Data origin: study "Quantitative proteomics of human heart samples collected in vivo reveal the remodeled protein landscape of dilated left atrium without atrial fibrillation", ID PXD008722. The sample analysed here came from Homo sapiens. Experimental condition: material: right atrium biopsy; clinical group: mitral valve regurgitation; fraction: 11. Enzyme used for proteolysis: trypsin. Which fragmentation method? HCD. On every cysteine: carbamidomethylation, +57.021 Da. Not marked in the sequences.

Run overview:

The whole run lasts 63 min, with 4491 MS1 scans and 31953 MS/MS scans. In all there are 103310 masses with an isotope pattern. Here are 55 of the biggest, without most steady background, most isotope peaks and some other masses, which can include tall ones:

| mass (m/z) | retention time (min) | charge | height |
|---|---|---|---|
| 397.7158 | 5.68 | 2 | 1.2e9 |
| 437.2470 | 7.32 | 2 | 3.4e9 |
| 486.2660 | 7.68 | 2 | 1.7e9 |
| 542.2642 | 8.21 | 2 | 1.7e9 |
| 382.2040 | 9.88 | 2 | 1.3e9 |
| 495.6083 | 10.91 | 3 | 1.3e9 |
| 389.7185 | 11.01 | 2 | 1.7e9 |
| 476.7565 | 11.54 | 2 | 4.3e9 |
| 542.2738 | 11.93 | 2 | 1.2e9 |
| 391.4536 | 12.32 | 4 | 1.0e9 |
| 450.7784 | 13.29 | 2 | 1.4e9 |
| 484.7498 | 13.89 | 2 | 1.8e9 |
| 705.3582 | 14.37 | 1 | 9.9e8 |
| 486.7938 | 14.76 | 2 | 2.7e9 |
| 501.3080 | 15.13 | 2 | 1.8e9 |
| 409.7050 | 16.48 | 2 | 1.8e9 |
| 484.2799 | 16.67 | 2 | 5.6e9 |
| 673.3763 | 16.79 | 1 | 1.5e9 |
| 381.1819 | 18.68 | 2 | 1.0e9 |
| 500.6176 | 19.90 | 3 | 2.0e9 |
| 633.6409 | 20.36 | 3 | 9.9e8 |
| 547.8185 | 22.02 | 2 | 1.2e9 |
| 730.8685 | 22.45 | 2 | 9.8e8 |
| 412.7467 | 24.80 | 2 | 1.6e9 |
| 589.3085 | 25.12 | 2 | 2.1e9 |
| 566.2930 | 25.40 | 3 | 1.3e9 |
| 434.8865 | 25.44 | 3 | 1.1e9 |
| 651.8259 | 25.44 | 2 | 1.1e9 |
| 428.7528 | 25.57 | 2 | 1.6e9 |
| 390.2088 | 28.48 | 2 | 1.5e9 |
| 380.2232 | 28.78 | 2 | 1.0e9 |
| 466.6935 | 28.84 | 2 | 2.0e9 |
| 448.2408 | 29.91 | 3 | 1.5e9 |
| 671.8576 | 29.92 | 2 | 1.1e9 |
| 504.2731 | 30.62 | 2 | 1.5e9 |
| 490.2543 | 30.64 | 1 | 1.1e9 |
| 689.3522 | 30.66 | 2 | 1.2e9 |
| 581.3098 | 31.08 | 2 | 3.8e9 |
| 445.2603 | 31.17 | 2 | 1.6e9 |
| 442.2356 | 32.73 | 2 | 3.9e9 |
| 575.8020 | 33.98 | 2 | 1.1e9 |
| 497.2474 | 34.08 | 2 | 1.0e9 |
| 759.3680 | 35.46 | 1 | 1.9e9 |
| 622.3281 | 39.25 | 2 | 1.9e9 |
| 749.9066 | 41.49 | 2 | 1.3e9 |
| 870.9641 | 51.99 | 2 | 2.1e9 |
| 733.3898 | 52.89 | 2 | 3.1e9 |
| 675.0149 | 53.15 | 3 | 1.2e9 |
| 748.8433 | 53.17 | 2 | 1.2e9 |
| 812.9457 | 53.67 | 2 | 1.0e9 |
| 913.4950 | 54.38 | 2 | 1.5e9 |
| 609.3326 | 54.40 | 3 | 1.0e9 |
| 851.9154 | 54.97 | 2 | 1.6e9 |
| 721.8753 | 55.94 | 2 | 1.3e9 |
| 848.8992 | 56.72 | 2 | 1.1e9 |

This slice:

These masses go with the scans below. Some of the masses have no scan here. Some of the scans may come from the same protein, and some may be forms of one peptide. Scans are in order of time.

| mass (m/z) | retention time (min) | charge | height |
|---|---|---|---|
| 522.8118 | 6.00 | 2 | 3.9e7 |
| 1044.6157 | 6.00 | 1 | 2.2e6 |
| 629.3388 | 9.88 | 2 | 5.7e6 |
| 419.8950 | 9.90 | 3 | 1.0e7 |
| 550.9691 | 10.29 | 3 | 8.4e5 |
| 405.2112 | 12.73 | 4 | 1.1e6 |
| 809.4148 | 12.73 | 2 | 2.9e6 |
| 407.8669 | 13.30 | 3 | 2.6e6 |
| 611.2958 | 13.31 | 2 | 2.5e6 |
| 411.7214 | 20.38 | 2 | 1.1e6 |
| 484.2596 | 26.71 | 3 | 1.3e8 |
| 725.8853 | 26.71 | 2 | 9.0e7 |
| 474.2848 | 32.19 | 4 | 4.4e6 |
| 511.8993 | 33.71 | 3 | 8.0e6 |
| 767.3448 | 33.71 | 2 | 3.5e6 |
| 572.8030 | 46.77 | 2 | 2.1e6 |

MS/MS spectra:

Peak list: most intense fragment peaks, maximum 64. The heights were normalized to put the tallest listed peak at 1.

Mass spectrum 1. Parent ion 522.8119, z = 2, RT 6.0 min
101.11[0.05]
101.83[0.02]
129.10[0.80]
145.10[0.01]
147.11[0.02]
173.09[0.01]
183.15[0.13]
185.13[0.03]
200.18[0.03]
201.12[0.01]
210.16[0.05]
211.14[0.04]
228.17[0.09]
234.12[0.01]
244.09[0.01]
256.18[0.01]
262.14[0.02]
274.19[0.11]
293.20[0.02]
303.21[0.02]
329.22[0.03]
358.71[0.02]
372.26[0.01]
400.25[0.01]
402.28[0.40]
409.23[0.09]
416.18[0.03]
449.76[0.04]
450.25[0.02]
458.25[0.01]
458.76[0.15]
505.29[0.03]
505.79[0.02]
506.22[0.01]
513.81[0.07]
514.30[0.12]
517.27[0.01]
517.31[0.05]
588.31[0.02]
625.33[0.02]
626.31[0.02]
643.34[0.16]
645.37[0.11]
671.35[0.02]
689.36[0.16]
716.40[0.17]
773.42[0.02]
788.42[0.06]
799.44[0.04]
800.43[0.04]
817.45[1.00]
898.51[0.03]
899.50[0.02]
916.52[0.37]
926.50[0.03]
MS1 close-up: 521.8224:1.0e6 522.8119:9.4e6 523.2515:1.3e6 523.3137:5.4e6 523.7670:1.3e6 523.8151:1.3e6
Candidate: KVTAQDVRK [0.99]
Source protein: Moesin (MSN, P26038)
Peak assignments:
- 101.11: a1
- 129.10: y1-H2O
- 145.10: internal TA-CO
- 147.11: y1
- 173.09: internal TA
- 200.18: a2
- 201.12: internal VT
- 210.16: b2-H2O
- 211.14: b2-NH3
- 228.17: b2
- 244.09: internal QD
- 256.18: internal VR
- 303.21: y2
- 329.22: b3
- 358.71: y6++
- 372.26: a4
- 400.25: b4
- 402.28: y3
- 409.23: y7++
- 416.18: internal TAQD
- 449.76: b8++
- 450.25: y8-NH3++
- 458.76: y8++
- 513.81: precursor-H2O++
- 514.30: precursor-NH3++
- 517.31: y4
- 625.33: b6-H2O
- 626.31: b6-NH3
- 643.34: b6
- 645.37: y5
- 716.40: y6
- 799.44: y7-H2O
- 800.43: y7-NH3
- 817.45: y7
- 898.51: b8
- 899.50: y8-NH3
- 916.52: y8

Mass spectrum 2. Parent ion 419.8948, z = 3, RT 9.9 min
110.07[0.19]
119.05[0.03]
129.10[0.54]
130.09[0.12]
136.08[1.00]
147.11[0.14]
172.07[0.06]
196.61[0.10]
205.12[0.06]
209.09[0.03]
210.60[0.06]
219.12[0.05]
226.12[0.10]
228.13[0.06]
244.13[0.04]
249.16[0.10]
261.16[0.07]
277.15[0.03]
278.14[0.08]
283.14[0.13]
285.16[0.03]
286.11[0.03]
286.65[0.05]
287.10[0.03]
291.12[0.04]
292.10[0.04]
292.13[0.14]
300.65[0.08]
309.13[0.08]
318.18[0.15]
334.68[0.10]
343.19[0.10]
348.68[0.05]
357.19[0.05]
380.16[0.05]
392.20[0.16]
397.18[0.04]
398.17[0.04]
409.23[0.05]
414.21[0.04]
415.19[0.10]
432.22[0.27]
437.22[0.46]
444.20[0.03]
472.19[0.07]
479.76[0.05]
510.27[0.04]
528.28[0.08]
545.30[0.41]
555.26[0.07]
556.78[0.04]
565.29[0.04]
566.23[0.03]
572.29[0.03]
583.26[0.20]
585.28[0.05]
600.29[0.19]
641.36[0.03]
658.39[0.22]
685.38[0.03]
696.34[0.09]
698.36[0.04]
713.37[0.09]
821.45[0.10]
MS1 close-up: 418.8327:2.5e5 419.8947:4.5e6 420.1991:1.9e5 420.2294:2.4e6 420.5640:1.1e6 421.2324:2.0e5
Candidate: KGNHYILNGNK [0.99]
Source protein: Isovaleryl-CoA dehydrogenase, mitochondrial (IVD, P26440)
Peak assignments:
- 110.07: H immonium
- 129.10: y1-H2O
- 130.09: y1-NH3
- 136.08: Y immonium
- 147.11: y1
- 172.07: internal GN
- 210.60: b4-NH3++
- 219.12: b4++
- 228.13: internal LN
- 244.13: y2-NH3
- 249.16: internal YI-CO
- 261.16: y2
- 277.15: internal YI
- 283.14: b3-NH3
- 285.16: internal LNG
- 286.11: internal NGN
- 292.13: b5-NH3++
- 300.65: b5++
- 309.13: internal GNH
- 318.18: y3
- 348.68: b6-NH3++
- 357.19: b6++
- 409.23: a4
- 414.21: precursor-NH3+++
- 415.19: y4-NH3
- 432.22: y4
- 437.22: b4
- 472.19: internal GNHY
- 479.76: y8++
- 528.28: y5-NH3
- 545.30: y5
- 556.78: y10-NH3++
- 565.29: y10++
- 572.29: a5
- 583.26: b5-NH3
- 600.29: b5
- 641.36: y6-NH3
- 658.39: y6
- 685.38: a6
- 696.34: b6-NH3
- 713.37: b6
- 821.45: y7

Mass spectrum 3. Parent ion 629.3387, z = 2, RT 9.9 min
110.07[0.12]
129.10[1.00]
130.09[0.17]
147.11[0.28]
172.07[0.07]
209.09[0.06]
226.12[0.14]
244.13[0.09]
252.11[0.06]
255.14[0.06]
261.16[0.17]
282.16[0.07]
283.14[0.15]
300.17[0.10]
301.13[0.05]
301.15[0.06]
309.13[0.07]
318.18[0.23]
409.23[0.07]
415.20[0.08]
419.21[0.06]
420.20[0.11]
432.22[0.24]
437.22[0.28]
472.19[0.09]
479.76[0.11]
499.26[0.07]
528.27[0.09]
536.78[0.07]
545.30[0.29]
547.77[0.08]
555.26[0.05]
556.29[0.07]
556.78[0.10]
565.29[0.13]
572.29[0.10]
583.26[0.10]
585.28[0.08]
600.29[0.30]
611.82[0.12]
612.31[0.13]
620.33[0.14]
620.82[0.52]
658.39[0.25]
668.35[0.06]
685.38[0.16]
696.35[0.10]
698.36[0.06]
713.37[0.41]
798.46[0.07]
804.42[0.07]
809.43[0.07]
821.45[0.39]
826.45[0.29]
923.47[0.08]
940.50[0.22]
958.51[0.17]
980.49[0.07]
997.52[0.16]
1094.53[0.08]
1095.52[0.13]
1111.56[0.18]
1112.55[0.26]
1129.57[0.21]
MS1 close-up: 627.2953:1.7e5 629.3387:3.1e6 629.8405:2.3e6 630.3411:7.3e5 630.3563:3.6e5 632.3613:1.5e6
Same neutral mass as scan 2, at another charge and at about the same time. Shared peaks include scan 2's y2, y3, y4, y5, y6, y7, y8++ and y10++.
Candidate: KGNHYILNGNK [0.99]
Source protein: Isovaleryl-CoA dehydrogenase, mitochondrial (IVD, P26440)
Peak assignments:
- 110.07: H immonium
- 129.10: y1-H2O
- 130.09: y1-NH3
- 147.11: y1
- 172.07: internal GN
- 244.13: y2-NH3
- 252.11: internal NH
- 261.16: y2
- 282.16: b3-H2O
- 283.14: b3-NH3
- 300.17: b3
- 301.13: internal HY
- 301.15: y3-NH3
- 309.13: internal GNH
- 318.18: y3
- 409.23: a4
- 415.20: y4-NH3
- 419.21: b4-H2O
- 420.20: b4-NH3
- 432.22: y4
- 437.22: b4
- 472.19: internal GNHY
- 479.76: y8++
- 499.26: b9++
- 528.27: y5-NH3
- 536.78: y9++
- 545.30: y5
- 547.77: b10-NH3++
- 556.29: b10++
- 556.78: y10-NH3++
- 565.29: y10++
- 572.29: a5
- 583.26: b5-NH3
- 600.29: b5
- 620.33: precursor-H2O++
- 620.82: precursor-NH3++
- 658.39: y6
- 685.38: a6
- 696.35: b6-NH3
- 713.37: b6
- 798.46: a7
- 804.42: y7-NH3
- 809.43: b7-NH3
- 821.45: y7
- 826.45: b7
- 923.47: b8-NH3
- 940.50: b8
- 958.51: y8
- 980.49: b9-NH3
- 997.52: b9
- 1094.53: b10-NH3
- 1111.56: b10
- 1112.55: y10-NH3
- 1129.57: y10

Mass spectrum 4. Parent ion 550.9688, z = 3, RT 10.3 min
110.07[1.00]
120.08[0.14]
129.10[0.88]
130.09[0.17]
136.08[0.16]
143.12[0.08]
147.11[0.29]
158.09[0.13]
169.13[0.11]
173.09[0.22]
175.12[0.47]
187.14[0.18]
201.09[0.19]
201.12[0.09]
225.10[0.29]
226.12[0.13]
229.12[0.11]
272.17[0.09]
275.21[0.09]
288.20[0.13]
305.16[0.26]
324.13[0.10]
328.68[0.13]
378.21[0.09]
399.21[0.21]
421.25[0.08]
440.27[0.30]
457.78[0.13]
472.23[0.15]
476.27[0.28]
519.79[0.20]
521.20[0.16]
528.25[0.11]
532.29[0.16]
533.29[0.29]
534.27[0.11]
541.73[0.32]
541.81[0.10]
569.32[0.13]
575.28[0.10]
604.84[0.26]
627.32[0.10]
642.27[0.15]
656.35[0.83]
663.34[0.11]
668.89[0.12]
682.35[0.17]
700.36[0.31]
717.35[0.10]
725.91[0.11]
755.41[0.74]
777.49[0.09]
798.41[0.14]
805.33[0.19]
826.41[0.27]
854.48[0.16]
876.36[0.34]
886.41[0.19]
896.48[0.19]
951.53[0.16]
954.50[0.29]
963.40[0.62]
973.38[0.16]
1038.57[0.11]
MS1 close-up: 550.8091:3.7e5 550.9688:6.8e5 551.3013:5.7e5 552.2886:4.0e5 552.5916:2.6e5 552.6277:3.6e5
Candidate: AENKGISPVVSEHRK [0.99]
Source protein: Ataxin-2 (ATXN2, Q99700)
Peak assignments:
- 110.07: H immonium
- 129.10: y1-H2O
- 130.09: y1-NH3
- 147.11: y1
- 173.09: a2
- 201.09: b2
- 201.12: internal IS
- 328.68: y5++
- 378.21: y6++
- 399.21: b8++
- 440.27: y3
- 476.27: y8++
- 519.79: y9++
- 569.32: y4
- 604.84: y11++
- 656.35: y5
- 668.89: y12++
- 682.35: b7-H2O
- 700.36: b7
- 725.91: y13++
- 755.41: y6
- 854.48: y7
- 896.48: b9
- 951.53: y8
- 1038.57: y9
Probable second peptide in the scan: HSAYSYCGR, 2+, precursor 550.73. Ions: y1 175.12, b2 225.10, y5 642.27, y6 805.33, y7 876.36, y8 963.40

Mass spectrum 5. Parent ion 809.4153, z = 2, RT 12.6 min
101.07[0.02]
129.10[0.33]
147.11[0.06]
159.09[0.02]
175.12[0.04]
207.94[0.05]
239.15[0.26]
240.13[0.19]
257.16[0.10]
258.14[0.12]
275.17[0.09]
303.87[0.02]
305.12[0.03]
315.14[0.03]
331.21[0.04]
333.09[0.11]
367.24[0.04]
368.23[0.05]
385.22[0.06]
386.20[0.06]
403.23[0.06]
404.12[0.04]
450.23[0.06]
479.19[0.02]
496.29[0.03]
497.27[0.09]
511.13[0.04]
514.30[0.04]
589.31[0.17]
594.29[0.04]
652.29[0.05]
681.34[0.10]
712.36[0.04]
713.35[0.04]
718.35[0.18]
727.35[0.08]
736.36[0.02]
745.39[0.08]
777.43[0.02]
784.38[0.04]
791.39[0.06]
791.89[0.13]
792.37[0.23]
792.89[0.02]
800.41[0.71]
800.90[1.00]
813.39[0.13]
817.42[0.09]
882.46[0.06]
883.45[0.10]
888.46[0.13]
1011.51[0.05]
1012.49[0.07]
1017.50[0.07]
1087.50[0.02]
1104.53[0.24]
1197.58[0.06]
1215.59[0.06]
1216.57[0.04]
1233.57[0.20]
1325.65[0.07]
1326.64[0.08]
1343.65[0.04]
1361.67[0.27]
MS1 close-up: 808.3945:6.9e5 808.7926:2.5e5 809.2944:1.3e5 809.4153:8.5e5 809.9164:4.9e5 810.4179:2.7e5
Candidate: QKKESEAVEWQQK [0.99]
Source protein: Moesin (MSN, P26038)
Peak assignments:
- 101.07: a1
- 129.10: y1-H2O
- 147.11: y1
- 159.09: W immonium
- 239.15: b2-H2O
- 240.13: b2-NH3
- 257.16: b2
- 258.14: y2-NH3
- 275.17: y2
- 315.14: internal WQ
- 367.24: b3-H2O
- 368.23: b3-NH3
- 385.22: y3-H2O
- 386.20: y3-NH3
- 403.23: y3
- 496.29: b4-H2O
- 497.27: b4-NH3
- 514.30: b4
- 589.31: y4
- 681.34: y11++
- 712.36: b6-H2O
- 713.35: b6-NH3
- 718.35: y5
- 727.35: b12-H2O++
- 736.36: b12++
- 745.39: y12++
- 784.38: b7-NH3
- 800.41: precursor-H2O++
- 800.90: precursor-NH3++
- 817.42: y6
- 882.46: b8-H2O
- 883.45: b8-NH3
- 888.46: y7
- 1011.51: b9-H2O
- 1012.49: b9-NH3
- 1017.50: y8
- 1087.50: y9-NH3
- 1104.53: y9
- 1197.58: b10-H2O
- 1215.59: b10
- 1233.57: y10
- 1325.65: b11-H2O
- 1326.64: b11-NH3
- 1343.65: b11
- 1361.67: y11

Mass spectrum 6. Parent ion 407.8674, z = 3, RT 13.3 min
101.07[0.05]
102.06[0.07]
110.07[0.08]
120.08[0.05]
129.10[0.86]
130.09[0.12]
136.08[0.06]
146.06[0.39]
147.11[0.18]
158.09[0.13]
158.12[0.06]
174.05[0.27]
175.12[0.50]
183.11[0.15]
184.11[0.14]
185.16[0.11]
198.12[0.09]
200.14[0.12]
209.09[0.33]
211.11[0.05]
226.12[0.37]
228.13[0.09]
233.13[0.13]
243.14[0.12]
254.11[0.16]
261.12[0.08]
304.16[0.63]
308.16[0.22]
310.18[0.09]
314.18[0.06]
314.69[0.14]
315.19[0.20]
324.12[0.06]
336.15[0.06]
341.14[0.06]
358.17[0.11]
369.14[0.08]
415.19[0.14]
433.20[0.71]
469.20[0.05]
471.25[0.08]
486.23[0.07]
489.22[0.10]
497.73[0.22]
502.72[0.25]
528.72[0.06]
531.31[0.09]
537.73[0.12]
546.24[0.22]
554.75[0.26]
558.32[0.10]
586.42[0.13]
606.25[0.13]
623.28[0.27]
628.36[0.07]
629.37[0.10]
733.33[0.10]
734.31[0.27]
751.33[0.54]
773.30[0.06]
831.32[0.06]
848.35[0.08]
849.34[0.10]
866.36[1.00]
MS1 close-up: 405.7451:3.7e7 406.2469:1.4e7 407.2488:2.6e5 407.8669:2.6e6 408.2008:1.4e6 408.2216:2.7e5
Candidate: LNKDQW[+3.9949]EER [0.90]
Source protein: Moesin (MSN, P26038)
Peak assignments:
- 101.07: Q immonium
- 102.06: E immonium
- 158.09: y1-NH3
- 175.12: y1
- 200.14: a2
- 211.11: b2-NH3
- 228.13: b2
- 243.14: internal NK
- 304.16: y2
- 358.17: internal NKD
- 415.19: y3-H2O
- 433.20: y3
- 471.25: b4
- 486.23: internal NKDQ
- 489.22: y7-NH3++
- 497.73: y7++
- 546.24: y8-NH3++
- 554.75: y8++
- 606.25: y4-NH3
- 623.28: y4
- 733.33: y5-H2O
- 734.31: y5-NH3
- 751.33: y5
- 848.35: y6-H2O
- 849.34: y6-NH3
- 866.36: y6

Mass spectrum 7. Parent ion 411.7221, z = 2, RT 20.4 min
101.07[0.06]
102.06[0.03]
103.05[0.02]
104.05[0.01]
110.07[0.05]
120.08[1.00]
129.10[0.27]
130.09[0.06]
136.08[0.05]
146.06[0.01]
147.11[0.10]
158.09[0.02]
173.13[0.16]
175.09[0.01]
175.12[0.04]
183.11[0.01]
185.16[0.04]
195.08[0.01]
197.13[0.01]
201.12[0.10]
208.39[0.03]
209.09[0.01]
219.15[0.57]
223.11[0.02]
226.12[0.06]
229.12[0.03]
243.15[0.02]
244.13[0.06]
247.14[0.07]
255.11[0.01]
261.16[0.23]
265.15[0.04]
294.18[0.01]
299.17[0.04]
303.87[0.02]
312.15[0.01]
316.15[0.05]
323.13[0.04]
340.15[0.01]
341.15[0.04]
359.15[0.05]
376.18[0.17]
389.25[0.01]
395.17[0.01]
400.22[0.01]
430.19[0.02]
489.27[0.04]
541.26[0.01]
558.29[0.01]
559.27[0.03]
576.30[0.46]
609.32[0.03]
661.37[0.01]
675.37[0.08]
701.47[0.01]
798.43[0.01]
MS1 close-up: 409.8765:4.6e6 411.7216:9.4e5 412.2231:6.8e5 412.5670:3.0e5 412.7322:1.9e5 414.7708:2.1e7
Candidate: FVSIDNK [0.99]
Source protein: Renalase (RNLS, Q5VYX0)
Peak assignments:
- 120.08: F immonium
- 129.10: y1-H2O
- 130.09: y1-NH3
- 147.11: y1
- 173.13: internal SI-CO
- 183.11: internal SI-H2O
- 201.12: internal SI
- 219.15: a2
- 229.12: internal ID
- 243.15: y2-H2O
- 244.13: y2-NH3
- 247.14: b2
- 261.16: y2
- 316.15: internal SID
- 359.15: y3-NH3
- 376.18: y3
- 430.19: internal SIDN
- 489.27: y4
- 558.29: y5-H2O
- 559.27: y5-NH3
- 576.30: y5
- 675.37: y6

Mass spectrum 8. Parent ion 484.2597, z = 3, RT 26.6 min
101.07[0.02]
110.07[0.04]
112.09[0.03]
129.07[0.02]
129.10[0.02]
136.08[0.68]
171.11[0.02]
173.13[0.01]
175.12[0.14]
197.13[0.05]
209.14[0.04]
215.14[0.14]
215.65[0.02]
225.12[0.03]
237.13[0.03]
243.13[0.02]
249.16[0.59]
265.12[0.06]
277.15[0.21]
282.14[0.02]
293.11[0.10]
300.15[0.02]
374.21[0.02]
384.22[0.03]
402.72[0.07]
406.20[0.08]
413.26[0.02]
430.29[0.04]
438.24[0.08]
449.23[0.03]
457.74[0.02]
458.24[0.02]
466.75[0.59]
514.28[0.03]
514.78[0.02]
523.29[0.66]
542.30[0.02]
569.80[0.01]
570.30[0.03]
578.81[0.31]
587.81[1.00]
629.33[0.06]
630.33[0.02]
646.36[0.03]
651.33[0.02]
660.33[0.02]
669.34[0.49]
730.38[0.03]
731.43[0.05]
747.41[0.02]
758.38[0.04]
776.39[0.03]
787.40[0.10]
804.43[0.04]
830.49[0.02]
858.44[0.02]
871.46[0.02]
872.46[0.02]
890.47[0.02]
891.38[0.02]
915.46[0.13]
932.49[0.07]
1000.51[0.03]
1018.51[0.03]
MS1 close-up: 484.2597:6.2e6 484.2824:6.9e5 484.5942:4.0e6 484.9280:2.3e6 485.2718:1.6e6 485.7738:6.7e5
Candidate: LYEIGAGTSEVRR [0.99]
Source protein: Isovaleryl-CoA dehydrogenase, mitochondrial (IVD, P26440)
Peak assignments:
- 101.07: internal GA-CO
- 112.09: R-NH3 immonium
- 129.07: internal GA
- 136.08: Y immonium
- 171.11: internal IG
- 175.12: y1
- 215.14: internal EI-CO
- 215.65: y3++
- 225.12: internal EI-H2O
- 243.13: internal EI
- 249.16: a2
- 265.12: internal YE-CO
- 277.15: b2
- 282.14: internal EIG-H2O
- 293.11: internal YE
- 300.15: internal EIG
- 374.21: y6++
- 402.72: y7++
- 406.20: b3
- 413.26: y3-NH3
- 430.29: y3
- 438.24: y8++
- 457.74: y9-H2O++
- 458.24: y9-NH3++
- 466.75: y9++
- 514.28: y10-H2O++
- 514.78: y10-NH3++
- 523.29: y10++
- 542.30: y4-NH3
- 578.81: y11-H2O++
- 587.81: y11++
- 646.36: y5
- 660.33: y12-H2O++
- 669.34: y12++
- 730.38: y6-NH3
- 747.41: y6
- 787.40: b8-H2O
- 804.43: y7
- 858.44: y8-NH3
- 915.46: y9-NH3
- 932.49: y9

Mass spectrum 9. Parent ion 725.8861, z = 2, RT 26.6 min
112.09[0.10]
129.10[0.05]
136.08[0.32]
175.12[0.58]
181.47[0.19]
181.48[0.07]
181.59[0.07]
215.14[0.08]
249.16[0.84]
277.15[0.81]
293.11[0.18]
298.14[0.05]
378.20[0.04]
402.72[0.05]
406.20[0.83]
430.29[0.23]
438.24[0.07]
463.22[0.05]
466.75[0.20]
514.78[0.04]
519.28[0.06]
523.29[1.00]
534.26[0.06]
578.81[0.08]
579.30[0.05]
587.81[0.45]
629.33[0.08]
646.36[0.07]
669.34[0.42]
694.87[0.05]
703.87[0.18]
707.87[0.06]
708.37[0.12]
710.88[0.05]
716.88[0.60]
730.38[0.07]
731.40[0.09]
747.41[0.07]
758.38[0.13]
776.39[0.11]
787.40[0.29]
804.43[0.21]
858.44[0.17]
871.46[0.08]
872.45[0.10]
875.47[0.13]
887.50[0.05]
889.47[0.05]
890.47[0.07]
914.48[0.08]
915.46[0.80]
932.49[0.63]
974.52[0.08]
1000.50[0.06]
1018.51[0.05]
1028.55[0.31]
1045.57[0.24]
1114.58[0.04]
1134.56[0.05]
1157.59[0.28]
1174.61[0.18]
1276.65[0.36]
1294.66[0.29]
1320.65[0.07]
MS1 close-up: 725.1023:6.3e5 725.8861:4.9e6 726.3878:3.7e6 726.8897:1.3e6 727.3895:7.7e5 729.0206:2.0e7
Same neutral mass as scan 8, in a different charge state and at about the same time. The peaks in common include scan 8's y7, y7++, y8++, y9, y9++, y10++, y11++ and y12++.
Candidate: LYEIGAGTSEVRR [0.99]
Source protein: Isovaleryl-CoA dehydrogenase, mitochondrial (IVD, P26440)
Peak assignments:
- 112.09: R-NH3 immonium
- 136.08: Y immonium
- 175.12: y1
- 249.16: a2
- 277.15: b2
- 293.11: internal YE
- 378.20: a3
- 402.72: y7++
- 406.20: b3
- 430.29: y3
- 438.24: y8++
- 463.22: internal YEIG
- 466.75: y9++
- 514.78: y10-NH3++
- 519.28: b4
- 523.29: y10++
- 578.81: y11-H2O++
- 579.30: y11-NH3++
- 587.81: y11++
- 629.33: b6-H2O
- 646.36: y5
- 669.34: y12++
- 716.88: precursor-H2O++
- 730.38: y6-NH3
- 747.41: y6
- 787.40: b8-H2O
- 804.43: y7
- 858.44: y8-NH3
- 875.47: y8
- 914.48: y9-H2O
- 915.46: y9-NH3
- 932.49: y9
- 1028.55: y10-NH3
- 1045.57: y10
- 1157.59: y11-NH3
- 1174.61: y11
- 1276.65: b12
- 1320.65: y12-NH3
Probable second peptide in the scan: DTVCSGVTGAANVAK, 2+, precursor 725.35. Ions: y8 731.40, y10 887.50, y11 974.52, y12 1134.56

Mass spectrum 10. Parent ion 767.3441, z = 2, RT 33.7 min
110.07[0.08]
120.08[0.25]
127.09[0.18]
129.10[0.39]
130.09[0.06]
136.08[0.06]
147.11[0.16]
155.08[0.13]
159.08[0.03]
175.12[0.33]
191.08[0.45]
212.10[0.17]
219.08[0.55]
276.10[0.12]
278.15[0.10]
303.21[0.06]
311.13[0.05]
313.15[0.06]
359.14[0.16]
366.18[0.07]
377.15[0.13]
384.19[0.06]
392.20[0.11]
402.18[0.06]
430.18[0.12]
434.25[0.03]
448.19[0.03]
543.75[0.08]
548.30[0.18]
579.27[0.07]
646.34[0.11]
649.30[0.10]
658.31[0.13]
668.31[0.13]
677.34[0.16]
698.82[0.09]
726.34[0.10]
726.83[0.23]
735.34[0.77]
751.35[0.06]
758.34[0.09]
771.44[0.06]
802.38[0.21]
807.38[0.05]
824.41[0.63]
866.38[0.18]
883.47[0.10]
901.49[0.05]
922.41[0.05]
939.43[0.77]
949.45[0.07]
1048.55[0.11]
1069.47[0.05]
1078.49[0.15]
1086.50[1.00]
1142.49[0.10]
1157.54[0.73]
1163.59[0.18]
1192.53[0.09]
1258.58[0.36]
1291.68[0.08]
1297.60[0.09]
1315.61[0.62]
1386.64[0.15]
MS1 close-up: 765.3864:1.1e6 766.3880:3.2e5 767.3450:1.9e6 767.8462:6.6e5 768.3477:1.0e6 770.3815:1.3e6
Candidate: M[+15.9949]AGTAFDFENMKR [0.99]
Source protein: Rab GDP dissociation inhibitor alpha (GDI1, P31150)
Peak assignments:
- 120.08: F immonium
- 155.08: b2-CH4SO
- 159.08: internal GT
- 175.12: y1
- 191.08: a2
- 212.10: b3-CH4SO
- 219.08: b2
- 276.10: b3
- 303.21: y2
- 313.15: b4-CH4SO
- 359.14: b4-H2O
- 377.15: b4
- 384.19: b5-CH4SO
- 430.18: b5-H2O
- 434.25: y3
- 448.19: b5
- 543.75: y8++
- 548.30: y4
- 579.27: y9++
- 649.30: y11-H2O++
- 658.31: y11++
- 677.34: y5
- 735.34: precursor-CH4SO++
- 758.34: precursor-H2O++
- 807.38: y6-NH3
- 824.41: y6
- 922.41: y7-NH3
- 939.43: y7
- 1069.47: y8-NH3
- 1086.50: y8
- 1157.54: y9
- 1258.58: y10
- 1297.60: y11-H2O
- 1315.61: y11
- 1386.64: y12

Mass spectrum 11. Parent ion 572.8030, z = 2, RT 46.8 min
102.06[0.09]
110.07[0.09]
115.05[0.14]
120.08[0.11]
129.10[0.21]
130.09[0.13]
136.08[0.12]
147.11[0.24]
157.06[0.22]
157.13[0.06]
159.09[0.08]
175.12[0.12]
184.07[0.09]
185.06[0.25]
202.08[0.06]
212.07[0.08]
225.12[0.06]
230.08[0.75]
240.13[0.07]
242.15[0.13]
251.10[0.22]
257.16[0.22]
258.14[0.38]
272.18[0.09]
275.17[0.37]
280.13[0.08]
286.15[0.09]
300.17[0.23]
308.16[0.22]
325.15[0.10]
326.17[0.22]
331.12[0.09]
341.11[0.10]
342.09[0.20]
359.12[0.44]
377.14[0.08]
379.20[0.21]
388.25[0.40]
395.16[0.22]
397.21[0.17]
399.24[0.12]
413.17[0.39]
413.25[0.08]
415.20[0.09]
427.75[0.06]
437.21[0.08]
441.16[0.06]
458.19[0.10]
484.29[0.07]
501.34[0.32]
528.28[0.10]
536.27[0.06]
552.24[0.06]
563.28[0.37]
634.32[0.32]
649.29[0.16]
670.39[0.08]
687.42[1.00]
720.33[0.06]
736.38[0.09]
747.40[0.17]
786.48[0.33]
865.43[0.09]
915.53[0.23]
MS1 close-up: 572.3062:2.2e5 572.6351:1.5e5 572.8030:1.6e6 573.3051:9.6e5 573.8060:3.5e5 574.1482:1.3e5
Candidate: NN[+0.9840]EVWLIQK [0.70]; N[+0.9840]NEVWLIQK [0.30]
The doubt is over which residue is modified.
Source protein: Heme-binding protein 2 (HEBP2, Q9Y5Z4)
Peak assignments, assuming the first:
- 102.06: E immonium
- 129.10: y1-H2O
- 130.09: y1-NH3
- 147.11: y1
- 159.09: W immonium
- 202.08: a2
- 212.07: b2-H2O
- 230.08: b2
- 242.15: internal IQ
- 257.16: y2-H2O
- 258.14: y2-NH3
- 272.18: internal WL-CO
- 275.17: y2
- 286.15: internal VW
- 300.17: internal WL
- 331.12: a3
- 341.11: b3-H2O
- 342.09: b3-NH3
- 359.12: b3
- 388.25: y3
- 399.24: internal VWL
- 413.25: internal WLI
- 415.20: internal EVW
- 441.16: b4-NH3
- 458.19: b4
- 501.34: y4
- 528.28: internal EVWL
- 670.39: y5-NH3
- 687.42: y5
- 786.48: y6
- 915.53: y7

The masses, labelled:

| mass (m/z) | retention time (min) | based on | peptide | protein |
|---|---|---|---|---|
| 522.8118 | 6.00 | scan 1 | KVTAQDVRK | MSN |
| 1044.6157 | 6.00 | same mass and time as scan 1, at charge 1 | KVTAQDVRK | MSN |
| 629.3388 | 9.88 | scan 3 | KGNHYILNGNK | IVD |
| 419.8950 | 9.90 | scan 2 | KGNHYILNGNK | IVD |
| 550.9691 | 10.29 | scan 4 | AENKGISPVVSEHRK | ATXN2 |
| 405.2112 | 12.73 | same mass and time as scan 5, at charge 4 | QKKESEAVEWQQK | MSN |
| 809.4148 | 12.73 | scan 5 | QKKESEAVEWQQK | MSN |
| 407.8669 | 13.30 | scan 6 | LNKDQW[+3.9949]EER | MSN |
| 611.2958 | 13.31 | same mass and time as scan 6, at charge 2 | LNKDQW[+3.9949]EER | MSN |
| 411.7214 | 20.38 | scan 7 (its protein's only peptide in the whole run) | FVSIDNK | RNLS (rests on one peptide) |
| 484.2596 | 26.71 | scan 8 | LYEIGAGTSEVRR | IVD |
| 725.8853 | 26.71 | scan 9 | LYEIGAGTSEVRR | IVD |
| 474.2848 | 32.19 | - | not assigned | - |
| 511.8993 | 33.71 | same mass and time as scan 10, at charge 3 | M[+15.9949]AGTAFDFENMKR | GDI1 |
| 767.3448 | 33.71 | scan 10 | M[+15.9949]AGTAFDFENMKR | GDI1 |
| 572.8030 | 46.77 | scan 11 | NN[+0.9840]EVWLIQK (site uncertain) | HEBP2 |

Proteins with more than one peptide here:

- Scans 1, 5 and 6: 3 peptides of Moesin (MSN, P26038). These scans cover residues 64-72, 163-171 and 436-448 of its 577 residues.
- Scans 2, 3, 8 and 9: 2 peptides of Isovaleryl-CoA dehydrogenase, mitochondrial (IVD, P26440). These scans cover residues 186-196 and 402-414 of its 426 residues.